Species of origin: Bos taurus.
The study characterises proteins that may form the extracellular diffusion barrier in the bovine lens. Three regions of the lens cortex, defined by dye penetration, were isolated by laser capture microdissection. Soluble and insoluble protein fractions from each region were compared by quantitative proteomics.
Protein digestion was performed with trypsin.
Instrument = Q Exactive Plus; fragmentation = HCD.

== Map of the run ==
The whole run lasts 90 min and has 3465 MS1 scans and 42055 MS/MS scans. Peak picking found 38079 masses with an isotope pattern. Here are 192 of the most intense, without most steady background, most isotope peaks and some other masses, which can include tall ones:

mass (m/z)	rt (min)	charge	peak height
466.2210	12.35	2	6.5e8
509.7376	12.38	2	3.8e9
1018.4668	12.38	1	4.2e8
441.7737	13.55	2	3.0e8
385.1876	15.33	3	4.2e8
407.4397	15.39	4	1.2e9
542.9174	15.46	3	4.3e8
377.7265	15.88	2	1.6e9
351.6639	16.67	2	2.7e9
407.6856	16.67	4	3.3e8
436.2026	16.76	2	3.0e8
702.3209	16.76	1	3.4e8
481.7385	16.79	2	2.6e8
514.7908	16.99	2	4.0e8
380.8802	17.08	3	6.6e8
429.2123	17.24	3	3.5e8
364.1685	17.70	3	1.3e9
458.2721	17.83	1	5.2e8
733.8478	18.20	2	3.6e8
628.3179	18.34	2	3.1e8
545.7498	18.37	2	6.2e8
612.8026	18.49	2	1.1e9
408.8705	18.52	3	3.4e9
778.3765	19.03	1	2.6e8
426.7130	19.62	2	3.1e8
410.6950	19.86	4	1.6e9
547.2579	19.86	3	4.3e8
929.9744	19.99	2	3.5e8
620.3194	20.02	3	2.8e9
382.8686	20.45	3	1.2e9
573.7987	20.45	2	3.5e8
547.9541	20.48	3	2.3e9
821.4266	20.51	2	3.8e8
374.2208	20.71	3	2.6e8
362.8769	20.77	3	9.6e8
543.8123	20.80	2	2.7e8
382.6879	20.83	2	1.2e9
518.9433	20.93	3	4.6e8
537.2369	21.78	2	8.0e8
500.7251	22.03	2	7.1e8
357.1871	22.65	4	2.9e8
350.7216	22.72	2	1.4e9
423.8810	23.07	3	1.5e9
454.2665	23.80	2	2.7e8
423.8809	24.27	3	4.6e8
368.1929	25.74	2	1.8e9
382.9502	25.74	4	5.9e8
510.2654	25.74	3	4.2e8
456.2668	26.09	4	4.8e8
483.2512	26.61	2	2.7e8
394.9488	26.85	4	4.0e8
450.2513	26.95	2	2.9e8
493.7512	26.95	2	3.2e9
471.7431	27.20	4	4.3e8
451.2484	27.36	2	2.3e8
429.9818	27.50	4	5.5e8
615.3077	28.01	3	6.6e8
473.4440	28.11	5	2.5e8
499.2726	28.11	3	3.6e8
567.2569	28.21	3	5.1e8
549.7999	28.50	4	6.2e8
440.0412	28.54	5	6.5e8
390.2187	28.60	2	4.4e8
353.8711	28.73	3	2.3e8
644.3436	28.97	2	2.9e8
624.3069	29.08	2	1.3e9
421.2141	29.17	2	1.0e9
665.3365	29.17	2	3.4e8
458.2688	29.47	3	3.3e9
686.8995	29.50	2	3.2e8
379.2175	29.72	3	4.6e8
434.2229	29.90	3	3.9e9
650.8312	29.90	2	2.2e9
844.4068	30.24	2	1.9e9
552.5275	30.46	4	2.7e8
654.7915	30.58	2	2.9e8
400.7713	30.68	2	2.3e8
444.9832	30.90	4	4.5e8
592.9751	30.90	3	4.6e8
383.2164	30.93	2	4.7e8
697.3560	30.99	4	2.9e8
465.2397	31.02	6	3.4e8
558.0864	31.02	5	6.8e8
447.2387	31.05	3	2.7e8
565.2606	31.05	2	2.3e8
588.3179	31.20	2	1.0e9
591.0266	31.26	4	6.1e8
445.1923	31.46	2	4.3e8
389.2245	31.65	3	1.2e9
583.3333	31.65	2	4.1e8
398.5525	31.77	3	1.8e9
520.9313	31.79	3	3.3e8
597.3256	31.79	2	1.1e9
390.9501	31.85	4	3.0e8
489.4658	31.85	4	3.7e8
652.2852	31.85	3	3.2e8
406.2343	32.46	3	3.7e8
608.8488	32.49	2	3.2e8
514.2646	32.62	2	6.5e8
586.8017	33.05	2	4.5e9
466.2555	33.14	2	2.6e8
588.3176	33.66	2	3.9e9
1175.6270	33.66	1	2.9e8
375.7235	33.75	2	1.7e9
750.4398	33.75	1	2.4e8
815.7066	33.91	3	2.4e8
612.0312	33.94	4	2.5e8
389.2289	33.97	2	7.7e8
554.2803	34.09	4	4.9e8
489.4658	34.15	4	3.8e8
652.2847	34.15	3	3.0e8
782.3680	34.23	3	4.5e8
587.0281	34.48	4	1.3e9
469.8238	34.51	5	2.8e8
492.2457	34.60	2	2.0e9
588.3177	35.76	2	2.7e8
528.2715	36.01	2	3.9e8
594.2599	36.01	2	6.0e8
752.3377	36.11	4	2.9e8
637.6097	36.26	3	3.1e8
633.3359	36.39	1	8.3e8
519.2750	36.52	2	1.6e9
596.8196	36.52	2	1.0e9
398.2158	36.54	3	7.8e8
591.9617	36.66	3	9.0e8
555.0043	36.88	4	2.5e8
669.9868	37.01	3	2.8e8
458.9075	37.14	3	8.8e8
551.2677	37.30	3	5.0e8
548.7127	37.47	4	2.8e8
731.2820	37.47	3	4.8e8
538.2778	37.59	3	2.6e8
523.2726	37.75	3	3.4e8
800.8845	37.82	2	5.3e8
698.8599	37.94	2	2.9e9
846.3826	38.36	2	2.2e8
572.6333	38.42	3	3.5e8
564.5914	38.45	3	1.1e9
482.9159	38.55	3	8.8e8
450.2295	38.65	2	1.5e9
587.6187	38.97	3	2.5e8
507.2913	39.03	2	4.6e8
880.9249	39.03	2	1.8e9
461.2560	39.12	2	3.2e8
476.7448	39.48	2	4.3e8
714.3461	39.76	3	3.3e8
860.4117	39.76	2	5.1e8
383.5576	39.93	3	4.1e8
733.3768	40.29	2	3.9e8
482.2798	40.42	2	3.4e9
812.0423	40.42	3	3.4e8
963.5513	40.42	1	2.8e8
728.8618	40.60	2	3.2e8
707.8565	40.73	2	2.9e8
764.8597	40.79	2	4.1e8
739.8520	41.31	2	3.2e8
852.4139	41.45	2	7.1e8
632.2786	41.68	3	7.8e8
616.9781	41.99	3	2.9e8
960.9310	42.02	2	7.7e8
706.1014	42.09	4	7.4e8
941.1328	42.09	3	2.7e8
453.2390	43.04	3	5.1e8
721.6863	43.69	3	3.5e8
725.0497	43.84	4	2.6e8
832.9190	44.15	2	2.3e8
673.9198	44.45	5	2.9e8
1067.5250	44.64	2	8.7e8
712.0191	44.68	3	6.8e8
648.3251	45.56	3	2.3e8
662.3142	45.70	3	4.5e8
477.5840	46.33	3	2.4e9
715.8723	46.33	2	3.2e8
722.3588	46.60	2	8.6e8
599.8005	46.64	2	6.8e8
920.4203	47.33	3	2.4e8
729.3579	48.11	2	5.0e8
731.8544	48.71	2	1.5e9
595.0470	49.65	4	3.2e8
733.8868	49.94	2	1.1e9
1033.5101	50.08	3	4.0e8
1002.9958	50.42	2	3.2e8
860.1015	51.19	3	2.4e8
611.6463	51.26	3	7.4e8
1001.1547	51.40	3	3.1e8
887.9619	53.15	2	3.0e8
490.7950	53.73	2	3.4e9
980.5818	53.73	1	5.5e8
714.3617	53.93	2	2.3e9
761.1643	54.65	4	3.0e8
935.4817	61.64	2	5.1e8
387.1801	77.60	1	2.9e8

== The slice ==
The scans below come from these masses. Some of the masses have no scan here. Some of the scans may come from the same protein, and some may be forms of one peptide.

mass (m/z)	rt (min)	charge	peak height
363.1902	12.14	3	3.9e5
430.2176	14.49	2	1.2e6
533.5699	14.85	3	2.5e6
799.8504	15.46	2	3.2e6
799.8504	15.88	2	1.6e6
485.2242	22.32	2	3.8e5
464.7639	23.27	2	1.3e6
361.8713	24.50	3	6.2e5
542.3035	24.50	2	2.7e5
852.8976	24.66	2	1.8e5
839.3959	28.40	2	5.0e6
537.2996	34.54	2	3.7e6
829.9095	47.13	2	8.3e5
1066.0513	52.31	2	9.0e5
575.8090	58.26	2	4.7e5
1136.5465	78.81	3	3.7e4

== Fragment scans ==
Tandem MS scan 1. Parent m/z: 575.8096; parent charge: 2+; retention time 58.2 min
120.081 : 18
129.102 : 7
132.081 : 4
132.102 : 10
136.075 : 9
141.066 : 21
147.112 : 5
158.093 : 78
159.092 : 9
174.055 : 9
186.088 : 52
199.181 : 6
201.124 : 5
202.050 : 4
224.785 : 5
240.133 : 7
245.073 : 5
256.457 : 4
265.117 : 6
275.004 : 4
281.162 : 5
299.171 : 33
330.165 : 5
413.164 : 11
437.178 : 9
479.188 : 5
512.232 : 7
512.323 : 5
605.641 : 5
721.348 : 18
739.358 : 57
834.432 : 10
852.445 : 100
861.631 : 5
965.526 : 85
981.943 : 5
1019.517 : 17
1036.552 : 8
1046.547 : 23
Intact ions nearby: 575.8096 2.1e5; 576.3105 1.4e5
Peptide matches:
1) NALLNLVGSDL plus a sodium ion in place of a proton (+21.982 Da), site not determined (90%)
Protein: Annexin A8 (ANXA8, Q95L54)
Peak labels:
132.10 y1
158.09 a2
186.09 b2
281.16 b3-H2O
299.17 b3
413.16 y4
512.23 y5
721.35 y7-H2O
739.36 y7
834.43 y8-H2O
852.45 y8
965.53 y9
1019.52 b10
1036.55 y10

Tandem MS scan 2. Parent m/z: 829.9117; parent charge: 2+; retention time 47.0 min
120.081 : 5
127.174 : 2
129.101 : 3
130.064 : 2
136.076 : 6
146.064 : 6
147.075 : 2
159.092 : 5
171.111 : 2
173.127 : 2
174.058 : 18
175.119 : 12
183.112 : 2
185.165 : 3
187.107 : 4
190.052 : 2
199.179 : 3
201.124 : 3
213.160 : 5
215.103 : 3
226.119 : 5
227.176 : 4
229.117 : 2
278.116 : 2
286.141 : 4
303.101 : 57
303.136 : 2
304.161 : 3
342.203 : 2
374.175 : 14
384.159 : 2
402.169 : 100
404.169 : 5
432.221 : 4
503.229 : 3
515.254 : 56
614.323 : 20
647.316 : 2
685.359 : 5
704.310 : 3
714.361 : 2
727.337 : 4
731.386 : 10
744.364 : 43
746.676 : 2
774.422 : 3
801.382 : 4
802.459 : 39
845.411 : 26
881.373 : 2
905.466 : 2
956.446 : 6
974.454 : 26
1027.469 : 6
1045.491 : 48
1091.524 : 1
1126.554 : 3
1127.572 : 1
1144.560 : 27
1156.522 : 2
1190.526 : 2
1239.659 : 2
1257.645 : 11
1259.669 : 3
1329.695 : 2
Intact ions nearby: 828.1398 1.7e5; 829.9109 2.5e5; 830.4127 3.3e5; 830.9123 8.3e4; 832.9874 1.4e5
Peptide matches:
1) [Acetyl]-MEVLVAETPSQQER (90%)
Protein: Paralemmin-1 (PALM, F1N3Q4)
Peak labels:
146.06 a1
171.11 int. VA
174.06 b1
175.12 y1
185.17 int. VL-CO
201.12 int. EV-CO
213.16 int. VL
229.12 int. EV
286.14 int. TPS
303.10 b2
304.16 y2
342.20 int. EVL
374.18 a3
384.16 b3-H2O
402.17 b3
432.22 y3
515.25 b4
614.32 b5
647.32 y5
685.36 b6
727.34 y6-NH3
744.36 y6
845.41 y7
956.45 y8-H2O
974.45 y8
1045.49 y9
1126.55 y10-H2O
1144.56 y10
1257.65 y11

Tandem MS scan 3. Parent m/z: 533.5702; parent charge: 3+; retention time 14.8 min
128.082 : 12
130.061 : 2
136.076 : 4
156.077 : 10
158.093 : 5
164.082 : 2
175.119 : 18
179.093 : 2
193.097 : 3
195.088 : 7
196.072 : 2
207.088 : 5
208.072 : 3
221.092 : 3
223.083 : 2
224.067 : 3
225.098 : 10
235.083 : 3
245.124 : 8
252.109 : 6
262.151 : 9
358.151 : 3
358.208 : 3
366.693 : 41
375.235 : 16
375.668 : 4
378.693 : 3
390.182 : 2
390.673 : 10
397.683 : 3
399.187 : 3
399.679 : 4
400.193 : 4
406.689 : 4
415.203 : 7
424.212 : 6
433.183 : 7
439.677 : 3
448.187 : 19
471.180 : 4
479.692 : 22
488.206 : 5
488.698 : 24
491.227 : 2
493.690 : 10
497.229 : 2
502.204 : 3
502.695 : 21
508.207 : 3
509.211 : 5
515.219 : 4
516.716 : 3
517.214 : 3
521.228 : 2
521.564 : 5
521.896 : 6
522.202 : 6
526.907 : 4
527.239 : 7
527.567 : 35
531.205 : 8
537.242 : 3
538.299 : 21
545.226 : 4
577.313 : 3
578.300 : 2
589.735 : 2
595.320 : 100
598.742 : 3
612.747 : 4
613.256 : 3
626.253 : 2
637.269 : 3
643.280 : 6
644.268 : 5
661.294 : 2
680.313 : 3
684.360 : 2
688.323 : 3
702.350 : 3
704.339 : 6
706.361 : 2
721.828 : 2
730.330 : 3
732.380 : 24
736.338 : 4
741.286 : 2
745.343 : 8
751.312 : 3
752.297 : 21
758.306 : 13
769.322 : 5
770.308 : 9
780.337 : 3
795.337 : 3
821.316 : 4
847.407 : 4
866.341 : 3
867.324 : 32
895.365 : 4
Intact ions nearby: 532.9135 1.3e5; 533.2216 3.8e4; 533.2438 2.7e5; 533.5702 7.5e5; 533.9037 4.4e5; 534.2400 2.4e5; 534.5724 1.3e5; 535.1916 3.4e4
Peptide matches:
1) HNEQQDDHGYISR (75%)
Peak labels:
136.08 immonium Y
158.09 y1-NH3
175.12 y1
193.10 int. GY-CO
195.09 int. HG
221.09 int. GY
235.08 b2-NH3
245.12 y2-NH3
252.11 b2
262.15 y2
358.15 int. HGY
358.21 y3-NH3
366.69 y6^2+
375.24 y3
415.20 y7-H2O^2+
424.21 y7^2+
493.69 b8-H2O^2+
502.70 b8^2+
509.21 b4
522.20 b9-H2O^2+
527.57 precursor-H2O^3+
531.21 b9^2+
537.24 y9-NH3^2+
538.30 y4
577.31 y5-H2O
578.30 y5-NH3
595.32 y5
637.27 b5
732.38 y6
752.30 b6
847.41 y7
867.32 b7

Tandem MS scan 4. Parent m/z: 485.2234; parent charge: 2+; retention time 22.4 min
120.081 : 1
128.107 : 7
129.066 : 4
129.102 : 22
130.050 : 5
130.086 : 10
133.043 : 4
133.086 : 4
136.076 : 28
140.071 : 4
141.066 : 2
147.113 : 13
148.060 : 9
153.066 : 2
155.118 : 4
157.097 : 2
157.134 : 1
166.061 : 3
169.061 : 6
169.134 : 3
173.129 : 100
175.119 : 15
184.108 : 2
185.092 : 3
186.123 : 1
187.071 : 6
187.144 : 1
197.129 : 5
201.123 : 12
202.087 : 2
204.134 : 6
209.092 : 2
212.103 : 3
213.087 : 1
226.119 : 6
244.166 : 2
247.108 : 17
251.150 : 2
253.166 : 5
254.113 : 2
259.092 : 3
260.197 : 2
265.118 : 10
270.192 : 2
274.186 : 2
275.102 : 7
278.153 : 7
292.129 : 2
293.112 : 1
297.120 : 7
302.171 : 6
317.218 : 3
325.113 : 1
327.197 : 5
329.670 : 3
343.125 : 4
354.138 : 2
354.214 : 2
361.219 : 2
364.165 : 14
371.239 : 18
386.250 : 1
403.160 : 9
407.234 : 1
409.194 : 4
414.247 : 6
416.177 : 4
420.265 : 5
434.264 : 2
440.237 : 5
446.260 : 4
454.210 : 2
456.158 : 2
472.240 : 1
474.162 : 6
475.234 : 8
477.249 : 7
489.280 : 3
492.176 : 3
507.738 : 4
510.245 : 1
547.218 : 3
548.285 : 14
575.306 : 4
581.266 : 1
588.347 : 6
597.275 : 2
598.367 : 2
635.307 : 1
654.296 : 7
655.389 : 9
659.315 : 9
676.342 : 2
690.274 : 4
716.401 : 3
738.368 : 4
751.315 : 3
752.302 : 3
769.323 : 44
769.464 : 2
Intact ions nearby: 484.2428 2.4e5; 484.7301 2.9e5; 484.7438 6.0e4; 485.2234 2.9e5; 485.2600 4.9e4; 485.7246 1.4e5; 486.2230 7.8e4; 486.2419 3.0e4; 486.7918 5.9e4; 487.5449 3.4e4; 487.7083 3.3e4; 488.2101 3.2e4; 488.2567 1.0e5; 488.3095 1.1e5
Peptide matches:
1) TVDGSTMMK (99%)
Protein: Paralemmin-1 (PALM, F1N3Q4)
Peak labels:
129.10 y1-H2O
130.09 y1-NH3
147.11 y1
173.13 a2
201.12 b2
278.15 y2
409.19 y3
510.25 y4
597.28 y5
654.30 y6
751.32 y7-H2O
752.30 y7-NH3
769.32 y7
Likely also present: EYQALC[Carbamidomethyl]GK [z=2] - y2 204.13, b2 293.11, y3 364.17, y4 477.25, y5 548.29, y6 676.34

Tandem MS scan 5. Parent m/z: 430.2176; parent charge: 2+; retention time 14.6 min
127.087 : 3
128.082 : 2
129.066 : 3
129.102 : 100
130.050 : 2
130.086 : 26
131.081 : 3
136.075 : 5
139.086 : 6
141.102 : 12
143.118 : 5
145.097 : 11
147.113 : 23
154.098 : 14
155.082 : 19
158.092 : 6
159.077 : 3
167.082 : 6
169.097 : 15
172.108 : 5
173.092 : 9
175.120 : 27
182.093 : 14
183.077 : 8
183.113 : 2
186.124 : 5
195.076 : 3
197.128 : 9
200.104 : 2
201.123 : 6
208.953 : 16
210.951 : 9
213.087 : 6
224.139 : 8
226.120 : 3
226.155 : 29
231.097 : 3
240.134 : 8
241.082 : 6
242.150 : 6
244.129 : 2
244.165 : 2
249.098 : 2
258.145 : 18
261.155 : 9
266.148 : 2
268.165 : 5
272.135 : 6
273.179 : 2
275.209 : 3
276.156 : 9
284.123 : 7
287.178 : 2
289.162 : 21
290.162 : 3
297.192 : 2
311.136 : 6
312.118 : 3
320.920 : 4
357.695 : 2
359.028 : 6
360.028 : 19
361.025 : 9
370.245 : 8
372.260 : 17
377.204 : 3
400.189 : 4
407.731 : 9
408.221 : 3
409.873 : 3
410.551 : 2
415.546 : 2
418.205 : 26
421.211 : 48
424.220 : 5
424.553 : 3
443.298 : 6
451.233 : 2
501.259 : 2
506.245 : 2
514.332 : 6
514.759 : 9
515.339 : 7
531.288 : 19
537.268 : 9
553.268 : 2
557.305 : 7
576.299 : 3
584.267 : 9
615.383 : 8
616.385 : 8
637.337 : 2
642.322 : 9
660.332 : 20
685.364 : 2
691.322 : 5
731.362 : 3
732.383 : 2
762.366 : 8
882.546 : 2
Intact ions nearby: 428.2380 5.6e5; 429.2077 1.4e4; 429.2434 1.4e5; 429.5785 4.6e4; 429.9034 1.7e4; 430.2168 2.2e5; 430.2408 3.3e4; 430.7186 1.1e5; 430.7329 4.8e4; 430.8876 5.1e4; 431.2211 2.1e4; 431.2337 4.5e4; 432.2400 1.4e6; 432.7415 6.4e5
Peptide matches:
1) QAEIENR (99%)
Protein: Paralemmin-1 (PALM, F1N3Q4)
Peak labels:
158.09 y1-NH3
172.11 a2
175.12 y1
182.09 b2-H2O
183.08 b2-NH3
200.10 b2
266.15 y4^2+
272.14 y2-NH3
289.16 y2
311.14 b3-H2O
312.12 b3-NH3
400.19 y3-H2O
418.21 y3
421.21 precursor-H2O^2+
424.22 b4-H2O
531.29 y4
553.27 b5-H2O
642.32 y5-H2O
660.33 y5
731.36 y6

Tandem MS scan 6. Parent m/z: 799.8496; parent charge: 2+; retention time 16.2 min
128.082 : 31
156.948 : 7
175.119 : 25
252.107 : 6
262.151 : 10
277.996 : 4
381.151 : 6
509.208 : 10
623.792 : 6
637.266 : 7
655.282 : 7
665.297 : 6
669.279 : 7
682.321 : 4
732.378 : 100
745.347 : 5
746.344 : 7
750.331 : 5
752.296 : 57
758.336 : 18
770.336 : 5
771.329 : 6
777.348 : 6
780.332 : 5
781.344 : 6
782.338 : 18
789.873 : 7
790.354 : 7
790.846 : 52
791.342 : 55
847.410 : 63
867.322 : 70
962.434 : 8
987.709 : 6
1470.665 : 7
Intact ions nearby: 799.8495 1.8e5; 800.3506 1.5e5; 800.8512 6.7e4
Peptide matches:
1) HNEQQDDHGYISR (75%)
Peak labels:
175.12 y1
252.11 b2
262.15 y2
381.15 b3
509.21 b4
637.27 b5
665.30 y11-H2O^2+
669.28 b11^2+
732.38 y6
752.30 b6
790.85 precursor-H2O^2+
791.34 precursor-NH3^2+
847.41 y7
867.32 b7
962.43 y8

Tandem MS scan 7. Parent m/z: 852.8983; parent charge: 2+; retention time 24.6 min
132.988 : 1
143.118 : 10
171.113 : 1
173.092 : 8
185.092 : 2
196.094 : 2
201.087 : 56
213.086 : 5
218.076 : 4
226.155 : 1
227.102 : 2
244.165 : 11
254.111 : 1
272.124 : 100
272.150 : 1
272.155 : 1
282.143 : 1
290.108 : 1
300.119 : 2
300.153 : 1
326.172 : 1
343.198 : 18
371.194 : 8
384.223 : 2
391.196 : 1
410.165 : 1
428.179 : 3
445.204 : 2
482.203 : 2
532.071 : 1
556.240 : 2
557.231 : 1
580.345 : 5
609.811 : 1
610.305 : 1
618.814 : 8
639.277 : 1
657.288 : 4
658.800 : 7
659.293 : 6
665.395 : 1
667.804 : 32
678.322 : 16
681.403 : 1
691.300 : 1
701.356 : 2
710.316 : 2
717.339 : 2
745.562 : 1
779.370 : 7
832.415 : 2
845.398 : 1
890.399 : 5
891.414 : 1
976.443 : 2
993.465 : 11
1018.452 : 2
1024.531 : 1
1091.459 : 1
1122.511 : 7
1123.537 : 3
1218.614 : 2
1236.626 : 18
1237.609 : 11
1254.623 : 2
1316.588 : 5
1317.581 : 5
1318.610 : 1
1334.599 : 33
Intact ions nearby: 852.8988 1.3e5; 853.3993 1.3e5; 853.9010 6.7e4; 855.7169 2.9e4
Peptide matches:
1) AEAVPN[Deamidated]SQQTPVGT[Phospho]PK (90%)
Protein: Paralemmin-1 (PALM, F1N3Q4)
Peak labels:
143.12 int. AV-CO
171.11 int. AV
173.09 a2
185.09 int. PN[Deamidated]-CO
201.09 b2
213.09 int. PN[Deamidated]
226.16 y2-H2O
244.17 y2
254.11 b3-H2O
272.12 b3
282.14 int. EAV-H2O
300.12 int. PN[Deamidated]S
300.15 int. EAV
343.20 a4
371.19 b4
384.22 y4-H3PO4
428.18 int. PN[Deamidated]SQ
445.20 int. SQQT
482.20 y4
556.24 int. PN[Deamidated]SQQ
580.35 y6-H3PO4
618.81 y12-H3PO4^2+
657.29 int. PN[Deamidated]SQQT
658.80 y12-H2O^2+
659.29 y12-NH3^2+
667.80 y12^2+
678.32 y6
717.34 y13^2+
779.37 y7
890.40 y8-NH3
1018.45 y9-NH3
1122.51 y10
1236.63 y12-H3PO4
1316.59 y12-H2O
1317.58 y12-NH3
1334.60 y12

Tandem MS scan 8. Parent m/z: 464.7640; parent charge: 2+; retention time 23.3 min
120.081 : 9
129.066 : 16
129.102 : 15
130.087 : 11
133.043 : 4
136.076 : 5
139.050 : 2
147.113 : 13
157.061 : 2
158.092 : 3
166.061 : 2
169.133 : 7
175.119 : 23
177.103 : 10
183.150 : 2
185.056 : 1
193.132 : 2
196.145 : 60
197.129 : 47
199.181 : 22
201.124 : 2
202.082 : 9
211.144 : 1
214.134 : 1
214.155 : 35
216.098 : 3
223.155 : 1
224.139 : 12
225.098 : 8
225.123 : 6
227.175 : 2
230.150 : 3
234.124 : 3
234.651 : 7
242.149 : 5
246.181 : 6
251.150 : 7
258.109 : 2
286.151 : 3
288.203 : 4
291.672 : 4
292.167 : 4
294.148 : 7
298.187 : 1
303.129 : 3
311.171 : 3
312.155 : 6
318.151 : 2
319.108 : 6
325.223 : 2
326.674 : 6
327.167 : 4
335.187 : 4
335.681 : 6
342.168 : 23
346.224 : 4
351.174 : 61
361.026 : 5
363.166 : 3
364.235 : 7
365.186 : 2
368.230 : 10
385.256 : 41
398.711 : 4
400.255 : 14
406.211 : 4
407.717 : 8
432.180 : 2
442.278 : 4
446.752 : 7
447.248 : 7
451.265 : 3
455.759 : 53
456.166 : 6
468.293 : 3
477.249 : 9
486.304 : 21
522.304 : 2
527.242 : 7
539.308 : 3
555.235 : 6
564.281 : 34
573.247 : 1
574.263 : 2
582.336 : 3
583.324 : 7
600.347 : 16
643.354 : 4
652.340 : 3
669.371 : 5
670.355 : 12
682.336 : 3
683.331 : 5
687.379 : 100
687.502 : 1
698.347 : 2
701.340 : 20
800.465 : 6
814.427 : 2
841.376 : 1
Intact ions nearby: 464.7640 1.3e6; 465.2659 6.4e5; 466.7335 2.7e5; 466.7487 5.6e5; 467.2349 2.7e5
Peptide matches:
1) QISNTPLR (99%)
Protein: Paralemmin-1 (PALM, F1N3Q4)
Peak labels:
158.09 y1-NH3
175.12 y1
183.15 int. PL-CO
201.12 int. IS
202.08 int. SN
211.14 int. PL
214.16 a2
216.10 int. NT
224.14 b2-H2O
225.12 b2-NH3
234.65 y4-H2O^2+
242.15 b2
288.20 y2
291.67 y5-H2O^2+
292.17 y5-NH3^2+
303.13 int. SNT
311.17 b3-H2O
312.16 b3-NH3
335.19 y6-H2O^2+
335.68 y6-NH3^2+
368.23 y3-NH3
385.26 y3
455.76 precursor-H2O^2+
468.29 y4-H2O
486.30 y4
527.24 b5-NH3
582.34 y5-H2O
583.32 y5-NH3
600.35 y5
669.37 y6-H2O
670.36 y6-NH3
687.38 y6
800.47 y7

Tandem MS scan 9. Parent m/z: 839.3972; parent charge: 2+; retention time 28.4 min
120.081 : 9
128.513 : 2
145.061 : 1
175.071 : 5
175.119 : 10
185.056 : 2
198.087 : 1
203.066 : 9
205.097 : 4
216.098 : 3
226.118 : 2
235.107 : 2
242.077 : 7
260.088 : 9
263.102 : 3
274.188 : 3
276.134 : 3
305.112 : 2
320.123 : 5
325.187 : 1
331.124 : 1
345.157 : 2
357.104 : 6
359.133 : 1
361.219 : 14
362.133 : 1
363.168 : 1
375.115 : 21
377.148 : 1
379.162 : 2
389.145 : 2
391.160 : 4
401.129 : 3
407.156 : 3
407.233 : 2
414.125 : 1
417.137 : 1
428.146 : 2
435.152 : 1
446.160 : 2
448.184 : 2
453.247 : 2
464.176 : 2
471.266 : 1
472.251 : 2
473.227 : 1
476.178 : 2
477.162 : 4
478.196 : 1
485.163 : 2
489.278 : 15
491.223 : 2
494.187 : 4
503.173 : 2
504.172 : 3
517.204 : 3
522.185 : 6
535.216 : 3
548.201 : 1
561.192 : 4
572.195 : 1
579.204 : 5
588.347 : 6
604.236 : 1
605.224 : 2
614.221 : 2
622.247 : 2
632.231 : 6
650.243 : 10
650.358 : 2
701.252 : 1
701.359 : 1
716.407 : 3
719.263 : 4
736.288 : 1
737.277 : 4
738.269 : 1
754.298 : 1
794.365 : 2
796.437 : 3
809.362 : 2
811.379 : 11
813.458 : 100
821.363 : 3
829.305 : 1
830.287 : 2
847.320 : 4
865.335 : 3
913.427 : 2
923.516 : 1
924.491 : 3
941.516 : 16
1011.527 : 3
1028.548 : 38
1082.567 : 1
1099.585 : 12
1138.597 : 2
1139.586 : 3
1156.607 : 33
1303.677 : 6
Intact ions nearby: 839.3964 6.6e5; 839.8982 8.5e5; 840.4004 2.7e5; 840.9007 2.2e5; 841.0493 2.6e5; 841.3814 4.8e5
Peptide matches:
1) DSGDFGASQPQVQSVR (75%)
Peak labels:
120.08 immonium F
145.06 int. SG
175.07 a2
175.12 y1
185.06 b2-H2O
198.09 int. SQ-H2O
203.07 b2
205.10 int. FG
216.10 int. SQ
226.12 int. QP
235.11 int. DF-CO
242.08 b3-H2O
260.09 b3
263.10 int. DF
274.19 y2
276.13 int. FGA
320.12 int. GDF
325.19 int. PQV
357.10 b4-H2O
361.22 y3
363.17 int. FGAS
375.12 b4
377.15 int. GDFG
391.16 int. DFGA
407.16 int. SGDF
453.25 int. QPQV
471.27 y8^2+
472.25 y4-NH3
489.28 y4
494.19 a5
504.17 b5-H2O
522.19 b5
561.19 b6-H2O
579.20 b6
588.35 y5
622.25 a7
632.23 b7-H2O
650.24 b7
716.41 y6
719.26 b8-H2O
737.28 b8
796.44 y7-NH3
813.46 y7
847.32 b9-H2O
865.34 b9
924.49 y8-NH3
941.52 y8
1011.53 y9-NH3
1028.55 y9
1082.57 y10-NH3
1099.59 y10
1138.60 y11-H2O
1139.59 y11-NH3
1156.61 y11
1303.68 y12

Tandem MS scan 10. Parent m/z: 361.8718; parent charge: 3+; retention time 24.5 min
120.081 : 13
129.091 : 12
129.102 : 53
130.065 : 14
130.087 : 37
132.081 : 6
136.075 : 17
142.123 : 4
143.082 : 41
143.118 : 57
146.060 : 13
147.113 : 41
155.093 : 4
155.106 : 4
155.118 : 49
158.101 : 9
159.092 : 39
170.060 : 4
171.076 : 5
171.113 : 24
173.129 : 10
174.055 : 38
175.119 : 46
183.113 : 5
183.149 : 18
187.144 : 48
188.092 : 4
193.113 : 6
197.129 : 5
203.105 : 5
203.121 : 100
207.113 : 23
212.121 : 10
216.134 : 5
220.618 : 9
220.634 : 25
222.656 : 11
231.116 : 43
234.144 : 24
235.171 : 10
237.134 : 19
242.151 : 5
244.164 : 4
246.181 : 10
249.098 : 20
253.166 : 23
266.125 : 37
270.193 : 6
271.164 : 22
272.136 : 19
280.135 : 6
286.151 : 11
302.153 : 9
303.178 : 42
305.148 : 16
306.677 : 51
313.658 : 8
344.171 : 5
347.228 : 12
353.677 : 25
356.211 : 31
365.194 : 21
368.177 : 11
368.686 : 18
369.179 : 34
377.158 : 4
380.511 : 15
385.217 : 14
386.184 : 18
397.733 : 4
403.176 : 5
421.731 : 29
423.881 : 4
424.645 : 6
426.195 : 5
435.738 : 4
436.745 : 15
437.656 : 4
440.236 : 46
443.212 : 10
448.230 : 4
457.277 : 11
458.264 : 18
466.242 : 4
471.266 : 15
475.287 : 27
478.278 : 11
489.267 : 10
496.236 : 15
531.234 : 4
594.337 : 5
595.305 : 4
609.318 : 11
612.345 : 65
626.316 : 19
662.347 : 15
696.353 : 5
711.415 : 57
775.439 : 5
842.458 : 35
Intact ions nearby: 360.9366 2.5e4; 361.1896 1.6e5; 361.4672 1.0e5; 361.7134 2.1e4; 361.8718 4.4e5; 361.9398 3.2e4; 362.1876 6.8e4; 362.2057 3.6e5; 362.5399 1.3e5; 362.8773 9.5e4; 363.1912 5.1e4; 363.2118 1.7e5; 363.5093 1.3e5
Peptide matches:
1) AAVMVHQLSK (99%)
Protein: Catenin beta-1 (CTNNB1, Q0VCX4)
Peak labels:
129.10 y1-H2O
130.09 y1-NH3
143.08 b2
147.11 y1
216.13 y2-H2O
234.14 y2
242.15 b3
302.15 int. AVM
306.68 y5^2+
347.23 y3
356.21 y6^2+
365.19 int. VHQ
368.18 int. MVH
421.73 y7^2+
457.28 y4-H2O
458.26 y4-NH3
466.24 int. HQLS
471.27 y8^2+
475.29 y4
478.28 int. VHQL
496.24 int. MVHQ
594.34 y5-H2O
609.32 b6
612.35 y5
711.42 y6
842.46 y7

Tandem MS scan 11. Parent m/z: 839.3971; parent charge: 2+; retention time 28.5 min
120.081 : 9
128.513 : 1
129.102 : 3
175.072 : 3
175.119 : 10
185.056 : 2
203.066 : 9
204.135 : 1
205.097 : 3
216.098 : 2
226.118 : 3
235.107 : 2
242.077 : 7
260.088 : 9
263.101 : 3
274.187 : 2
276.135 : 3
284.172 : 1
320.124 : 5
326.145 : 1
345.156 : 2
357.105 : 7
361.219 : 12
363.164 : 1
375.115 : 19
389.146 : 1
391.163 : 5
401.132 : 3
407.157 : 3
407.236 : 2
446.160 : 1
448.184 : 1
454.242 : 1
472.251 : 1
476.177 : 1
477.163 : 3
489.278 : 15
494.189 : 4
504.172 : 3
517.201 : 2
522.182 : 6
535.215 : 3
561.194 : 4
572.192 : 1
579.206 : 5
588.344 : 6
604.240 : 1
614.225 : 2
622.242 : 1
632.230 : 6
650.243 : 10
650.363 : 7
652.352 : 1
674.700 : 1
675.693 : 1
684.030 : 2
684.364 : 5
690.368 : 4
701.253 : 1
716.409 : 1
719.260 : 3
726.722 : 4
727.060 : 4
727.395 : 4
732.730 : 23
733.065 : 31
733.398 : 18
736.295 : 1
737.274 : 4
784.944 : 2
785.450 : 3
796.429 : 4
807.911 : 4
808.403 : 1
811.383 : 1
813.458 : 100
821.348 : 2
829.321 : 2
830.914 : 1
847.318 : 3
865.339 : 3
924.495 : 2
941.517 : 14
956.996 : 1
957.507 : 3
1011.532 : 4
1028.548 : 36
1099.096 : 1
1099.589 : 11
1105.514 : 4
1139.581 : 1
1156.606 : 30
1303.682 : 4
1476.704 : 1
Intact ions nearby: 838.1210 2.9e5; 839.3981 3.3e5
Peptide matches:
1) DSGDFGASQPQVQSVR (75%)
Peak labels:
120.08 immonium F
175.07 a2
175.12 y1
185.06 b2-H2O
203.07 b2
205.10 int. FG
216.10 int. SQ
226.12 int. QP
235.11 int. DF-CO
242.08 b3-H2O
260.09 b3
263.10 int. DF
274.19 y2
276.14 int. FGA
320.12 int. GDF
357.11 b4-H2O
361.22 y3
363.16 int. FGAS
375.12 b4
391.16 int. DFGA
407.16 int. SGDF
472.25 y4-NH3
489.28 y4
494.19 a5
504.17 b5-H2O
522.18 b5
561.19 b6-H2O
579.21 b6
588.34 y5
622.24 a7
632.23 b7-H2O
650.24 b7
716.41 y6
719.26 b8-H2O
737.27 b8
796.43 y7-NH3
813.46 y7
847.32 b9-H2O
865.34 b9
924.50 y8-NH3
941.52 y8
1028.55 y9
1099.59 y10
1139.58 y11-NH3
1156.61 y11
1303.68 y12

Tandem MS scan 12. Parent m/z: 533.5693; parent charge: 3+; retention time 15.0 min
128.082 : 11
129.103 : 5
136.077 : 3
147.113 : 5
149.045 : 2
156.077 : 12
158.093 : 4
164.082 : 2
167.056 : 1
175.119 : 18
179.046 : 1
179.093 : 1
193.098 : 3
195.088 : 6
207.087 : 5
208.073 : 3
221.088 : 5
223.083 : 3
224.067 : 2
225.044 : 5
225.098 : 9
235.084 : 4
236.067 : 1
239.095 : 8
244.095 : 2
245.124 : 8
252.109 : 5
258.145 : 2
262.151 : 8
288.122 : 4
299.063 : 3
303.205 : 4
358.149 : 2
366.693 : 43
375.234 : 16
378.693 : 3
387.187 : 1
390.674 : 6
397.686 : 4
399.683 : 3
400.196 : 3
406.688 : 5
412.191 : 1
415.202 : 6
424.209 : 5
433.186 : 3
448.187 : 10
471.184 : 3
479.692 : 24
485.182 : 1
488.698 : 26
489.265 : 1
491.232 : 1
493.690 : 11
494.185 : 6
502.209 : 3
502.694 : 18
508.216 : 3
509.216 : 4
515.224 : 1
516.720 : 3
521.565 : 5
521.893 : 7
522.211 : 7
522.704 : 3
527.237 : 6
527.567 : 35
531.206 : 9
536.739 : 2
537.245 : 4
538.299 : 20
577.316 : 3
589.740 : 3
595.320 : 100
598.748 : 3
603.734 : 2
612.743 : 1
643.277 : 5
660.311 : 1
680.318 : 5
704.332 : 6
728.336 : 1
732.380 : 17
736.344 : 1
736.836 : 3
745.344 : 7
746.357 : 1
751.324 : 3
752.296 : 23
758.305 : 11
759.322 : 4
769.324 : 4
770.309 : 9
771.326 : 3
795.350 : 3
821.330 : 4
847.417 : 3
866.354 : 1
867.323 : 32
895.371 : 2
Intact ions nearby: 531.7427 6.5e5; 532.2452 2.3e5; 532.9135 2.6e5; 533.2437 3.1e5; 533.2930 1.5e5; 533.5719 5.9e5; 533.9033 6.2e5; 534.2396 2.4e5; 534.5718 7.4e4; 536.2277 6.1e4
Peptide matches:
1) HNEQQDDHGYISR (75%)
Peak labels:
136.08 immonium Y
158.09 y1-NH3
175.12 y1
195.09 int. HG
235.08 b2-NH3
244.10 int. NE
245.12 y2-NH3
252.11 b2
262.15 y2
358.15 int. HGY
366.69 y6^2+
375.23 y3
415.20 y7-H2O^2+
424.21 y7^2+
493.69 b8-H2O^2+
494.19 b8-NH3^2+
502.69 b8^2+
509.22 b4
527.57 precursor-H2O^3+
531.21 b9^2+
536.74 y9-H2O^2+
538.30 y4
595.32 y5
603.73 b10-H2O^2+
612.74 b10^2+
732.38 y6
752.30 b6
867.32 b7

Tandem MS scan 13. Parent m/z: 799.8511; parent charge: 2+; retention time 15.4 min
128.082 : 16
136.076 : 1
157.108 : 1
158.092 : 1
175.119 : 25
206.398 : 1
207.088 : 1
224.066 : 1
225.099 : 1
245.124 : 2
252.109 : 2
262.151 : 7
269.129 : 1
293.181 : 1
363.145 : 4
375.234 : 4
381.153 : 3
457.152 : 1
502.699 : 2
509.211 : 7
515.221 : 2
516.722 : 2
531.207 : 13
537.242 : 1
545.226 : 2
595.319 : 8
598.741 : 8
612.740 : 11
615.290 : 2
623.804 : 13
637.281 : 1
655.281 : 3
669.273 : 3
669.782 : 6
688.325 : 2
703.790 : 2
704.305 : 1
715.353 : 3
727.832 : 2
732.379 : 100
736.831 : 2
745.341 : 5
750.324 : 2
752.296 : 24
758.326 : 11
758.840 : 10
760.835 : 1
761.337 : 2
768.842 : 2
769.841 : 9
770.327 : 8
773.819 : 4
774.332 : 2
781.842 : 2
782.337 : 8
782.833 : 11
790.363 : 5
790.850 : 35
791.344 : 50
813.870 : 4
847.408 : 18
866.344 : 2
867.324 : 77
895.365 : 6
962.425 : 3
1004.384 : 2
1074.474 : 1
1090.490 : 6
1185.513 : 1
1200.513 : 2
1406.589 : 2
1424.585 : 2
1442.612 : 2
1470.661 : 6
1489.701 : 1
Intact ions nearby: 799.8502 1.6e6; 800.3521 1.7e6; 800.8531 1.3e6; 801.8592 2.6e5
Peptide matches:
1) HNEQQDDHGYISR (75%)
Peak labels:
136.08 immonium Y
157.11 y1-H2O
158.09 y1-NH3
175.12 y1
245.12 y2-NH3
252.11 b2
262.15 y2
363.15 b3-H2O
375.23 y3
381.15 b3
502.70 b8^2+
509.21 b4
531.21 b9^2+
537.24 y9-NH3^2+
595.32 y5
612.74 b10^2+
669.27 b11^2+
703.79 b12-H2O^2+
715.35 y6-NH3
732.38 y6
752.30 b6
790.85 precursor-H2O^2+
791.34 precursor-NH3^2+
847.41 y7
867.32 b7
962.43 y8
1004.38 b8
1090.49 y9
1406.59 b12-H2O
1424.59 b12

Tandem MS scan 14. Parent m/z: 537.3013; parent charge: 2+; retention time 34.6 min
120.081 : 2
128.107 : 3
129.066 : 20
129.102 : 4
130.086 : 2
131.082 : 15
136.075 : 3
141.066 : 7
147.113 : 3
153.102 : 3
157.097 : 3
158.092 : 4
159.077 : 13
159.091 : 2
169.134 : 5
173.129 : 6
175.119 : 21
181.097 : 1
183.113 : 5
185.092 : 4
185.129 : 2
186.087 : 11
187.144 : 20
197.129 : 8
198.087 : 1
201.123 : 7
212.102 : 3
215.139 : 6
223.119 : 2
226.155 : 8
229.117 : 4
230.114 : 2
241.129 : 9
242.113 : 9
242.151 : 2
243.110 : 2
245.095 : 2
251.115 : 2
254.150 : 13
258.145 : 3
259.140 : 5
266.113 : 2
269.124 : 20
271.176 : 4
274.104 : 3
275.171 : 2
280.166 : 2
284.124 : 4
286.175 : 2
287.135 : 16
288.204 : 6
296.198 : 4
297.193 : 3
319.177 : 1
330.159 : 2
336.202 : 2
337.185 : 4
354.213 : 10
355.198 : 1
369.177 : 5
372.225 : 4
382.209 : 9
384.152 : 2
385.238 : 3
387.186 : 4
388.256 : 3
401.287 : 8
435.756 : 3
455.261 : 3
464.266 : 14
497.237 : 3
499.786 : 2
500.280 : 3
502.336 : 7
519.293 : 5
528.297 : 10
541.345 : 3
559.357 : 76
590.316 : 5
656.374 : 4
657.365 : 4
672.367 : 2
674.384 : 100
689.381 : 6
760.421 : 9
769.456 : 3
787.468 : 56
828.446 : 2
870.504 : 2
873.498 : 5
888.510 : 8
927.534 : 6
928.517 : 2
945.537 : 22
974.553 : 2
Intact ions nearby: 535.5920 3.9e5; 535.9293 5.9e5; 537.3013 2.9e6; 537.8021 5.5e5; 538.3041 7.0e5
Peptide matches:
1) GAGTLDGTLIR (99%)
Protein: Annexin A8 (ANXA8, Q95L54)
Peak labels:
129.07 b2
131.08 int. GT-CO
141.07 int. GT-H2O
158.09 a3
159.08 int. GT
175.12 y1
186.09 b3
187.14 int. TL-CO
197.13 int. TL-H2O
201.12 int. LD-CO
212.10 int. AGT-H2O
215.14 int. TL
229.12 int. LD
230.11 int. AGT
259.14 a4
269.12 b4-H2O
271.18 y2-NH3
274.10 int. DGT
287.14 b4
288.20 y2
382.21 b5-H2O
387.19 int. GTLD
401.29 y3
435.76 y8-H2O^2+
464.27 y9-H2O^2+
497.24 b6-H2O
499.79 y10-H2O^2+
500.28 y10-NH3^2+
502.34 y4
528.30 precursor-H2O^2+
541.35 y5-H2O
559.36 y5
656.37 y6-H2O
674.38 y6
769.46 y7-H2O
787.47 y7
870.50 y8-H2O
888.51 y8
927.53 y9-H2O
928.52 y9-NH3
945.54 y9

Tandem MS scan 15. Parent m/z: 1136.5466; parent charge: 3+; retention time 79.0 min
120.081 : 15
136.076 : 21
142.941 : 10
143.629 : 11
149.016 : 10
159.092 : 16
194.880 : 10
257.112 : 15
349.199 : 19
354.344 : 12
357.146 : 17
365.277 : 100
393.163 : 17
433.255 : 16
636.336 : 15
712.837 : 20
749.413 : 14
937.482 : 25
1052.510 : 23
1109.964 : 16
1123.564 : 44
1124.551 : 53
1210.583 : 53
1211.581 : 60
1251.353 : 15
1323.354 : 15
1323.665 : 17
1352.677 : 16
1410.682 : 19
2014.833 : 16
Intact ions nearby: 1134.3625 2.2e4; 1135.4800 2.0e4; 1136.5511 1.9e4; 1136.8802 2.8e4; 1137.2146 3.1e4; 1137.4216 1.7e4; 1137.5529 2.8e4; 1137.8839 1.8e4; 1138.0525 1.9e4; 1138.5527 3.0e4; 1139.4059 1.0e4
Peptide matches: no confident match

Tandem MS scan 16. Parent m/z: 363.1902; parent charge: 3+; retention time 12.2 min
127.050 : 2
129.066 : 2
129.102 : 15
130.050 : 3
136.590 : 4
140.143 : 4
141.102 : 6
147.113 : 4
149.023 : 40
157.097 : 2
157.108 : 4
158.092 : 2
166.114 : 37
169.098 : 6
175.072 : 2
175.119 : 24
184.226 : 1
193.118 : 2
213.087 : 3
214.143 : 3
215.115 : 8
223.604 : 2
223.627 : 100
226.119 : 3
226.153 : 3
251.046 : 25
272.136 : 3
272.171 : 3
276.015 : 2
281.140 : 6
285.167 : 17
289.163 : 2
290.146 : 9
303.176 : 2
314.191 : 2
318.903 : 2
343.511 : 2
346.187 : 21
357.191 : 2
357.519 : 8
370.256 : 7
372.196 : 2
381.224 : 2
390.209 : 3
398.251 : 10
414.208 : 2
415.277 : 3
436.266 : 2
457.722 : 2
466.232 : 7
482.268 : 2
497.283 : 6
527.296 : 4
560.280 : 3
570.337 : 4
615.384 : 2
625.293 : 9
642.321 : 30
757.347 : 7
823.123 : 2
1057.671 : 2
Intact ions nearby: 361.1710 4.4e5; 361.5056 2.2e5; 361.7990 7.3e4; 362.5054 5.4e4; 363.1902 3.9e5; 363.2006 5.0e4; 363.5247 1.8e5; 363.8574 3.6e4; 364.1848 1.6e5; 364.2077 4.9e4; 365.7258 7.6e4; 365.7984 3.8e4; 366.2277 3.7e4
Peptide matches:
1) RQLEDDRR (90%)
Protein: Paralemmin-1 (PALM, F1N3Q4)
Peak labels:
157.11 y1-H2O
158.09 y1-NH3
166.11 y2^2+
175.12 y1
215.12 y3-NH3^2+
223.63 y3^2+
272.14 y4-H2O^2+
281.14 y4^2+
285.17 b2
314.19 y2-NH3
357.19 precursor-H2O^3+
357.52 precursor-NH3^3+
370.26 a3
381.22 b3-NH3
398.25 b3
457.72 y7-NH3^2+
466.23 y7^2+
527.30 b4
625.29 b5-NH3
642.32 b5
757.35 b6

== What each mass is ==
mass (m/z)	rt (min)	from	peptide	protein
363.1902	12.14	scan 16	RQLEDDRR	PALM
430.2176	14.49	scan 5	QAEIENR	PALM
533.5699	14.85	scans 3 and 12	HNEQQDDHGYISR (uncertain)	-
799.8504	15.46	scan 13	HNEQQDDHGYISR (uncertain)	-
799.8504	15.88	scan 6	HNEQQDDHGYISR (uncertain)	-
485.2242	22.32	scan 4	TVDGSTMMK	PALM
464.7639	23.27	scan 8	QISNTPLR	PALM
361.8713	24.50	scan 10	AAVMVHQLSK	CTNNB1
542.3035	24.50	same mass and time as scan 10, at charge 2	AAVMVHQLSK	CTNNB1
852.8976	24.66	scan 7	AEAVPN[Deamidated]SQQTPVGT[Phospho]PK	PALM
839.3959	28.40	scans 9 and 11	DSGDFGASQPQVQSVR (uncertain)	-
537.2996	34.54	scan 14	GAGTLDGTLIR	ANXA8
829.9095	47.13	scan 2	[Acetyl]-MEVLVAETPSQQER	PALM
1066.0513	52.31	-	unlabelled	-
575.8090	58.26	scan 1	NALLNLVGSDL, carrying a sodium ion in place of a proton (+21.982 Da) at an undetermined site	ANXA8
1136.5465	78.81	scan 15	unlabelled	-

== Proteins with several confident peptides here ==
- Scans 1 and 14: 2 peptides of Annexin A8 (ANXA8, Q95L54). These scans cover residues 268-278 and 317-327 of its 327 residues.
- Scans 2, 4, 5, 7, 8 and 16: 6 peptides of Paralemmin-1 (PALM, F1N3Q4). These scans cover residues 1-14, 25-31, 33-40, 133-148 and 151-167 of its 388 residues.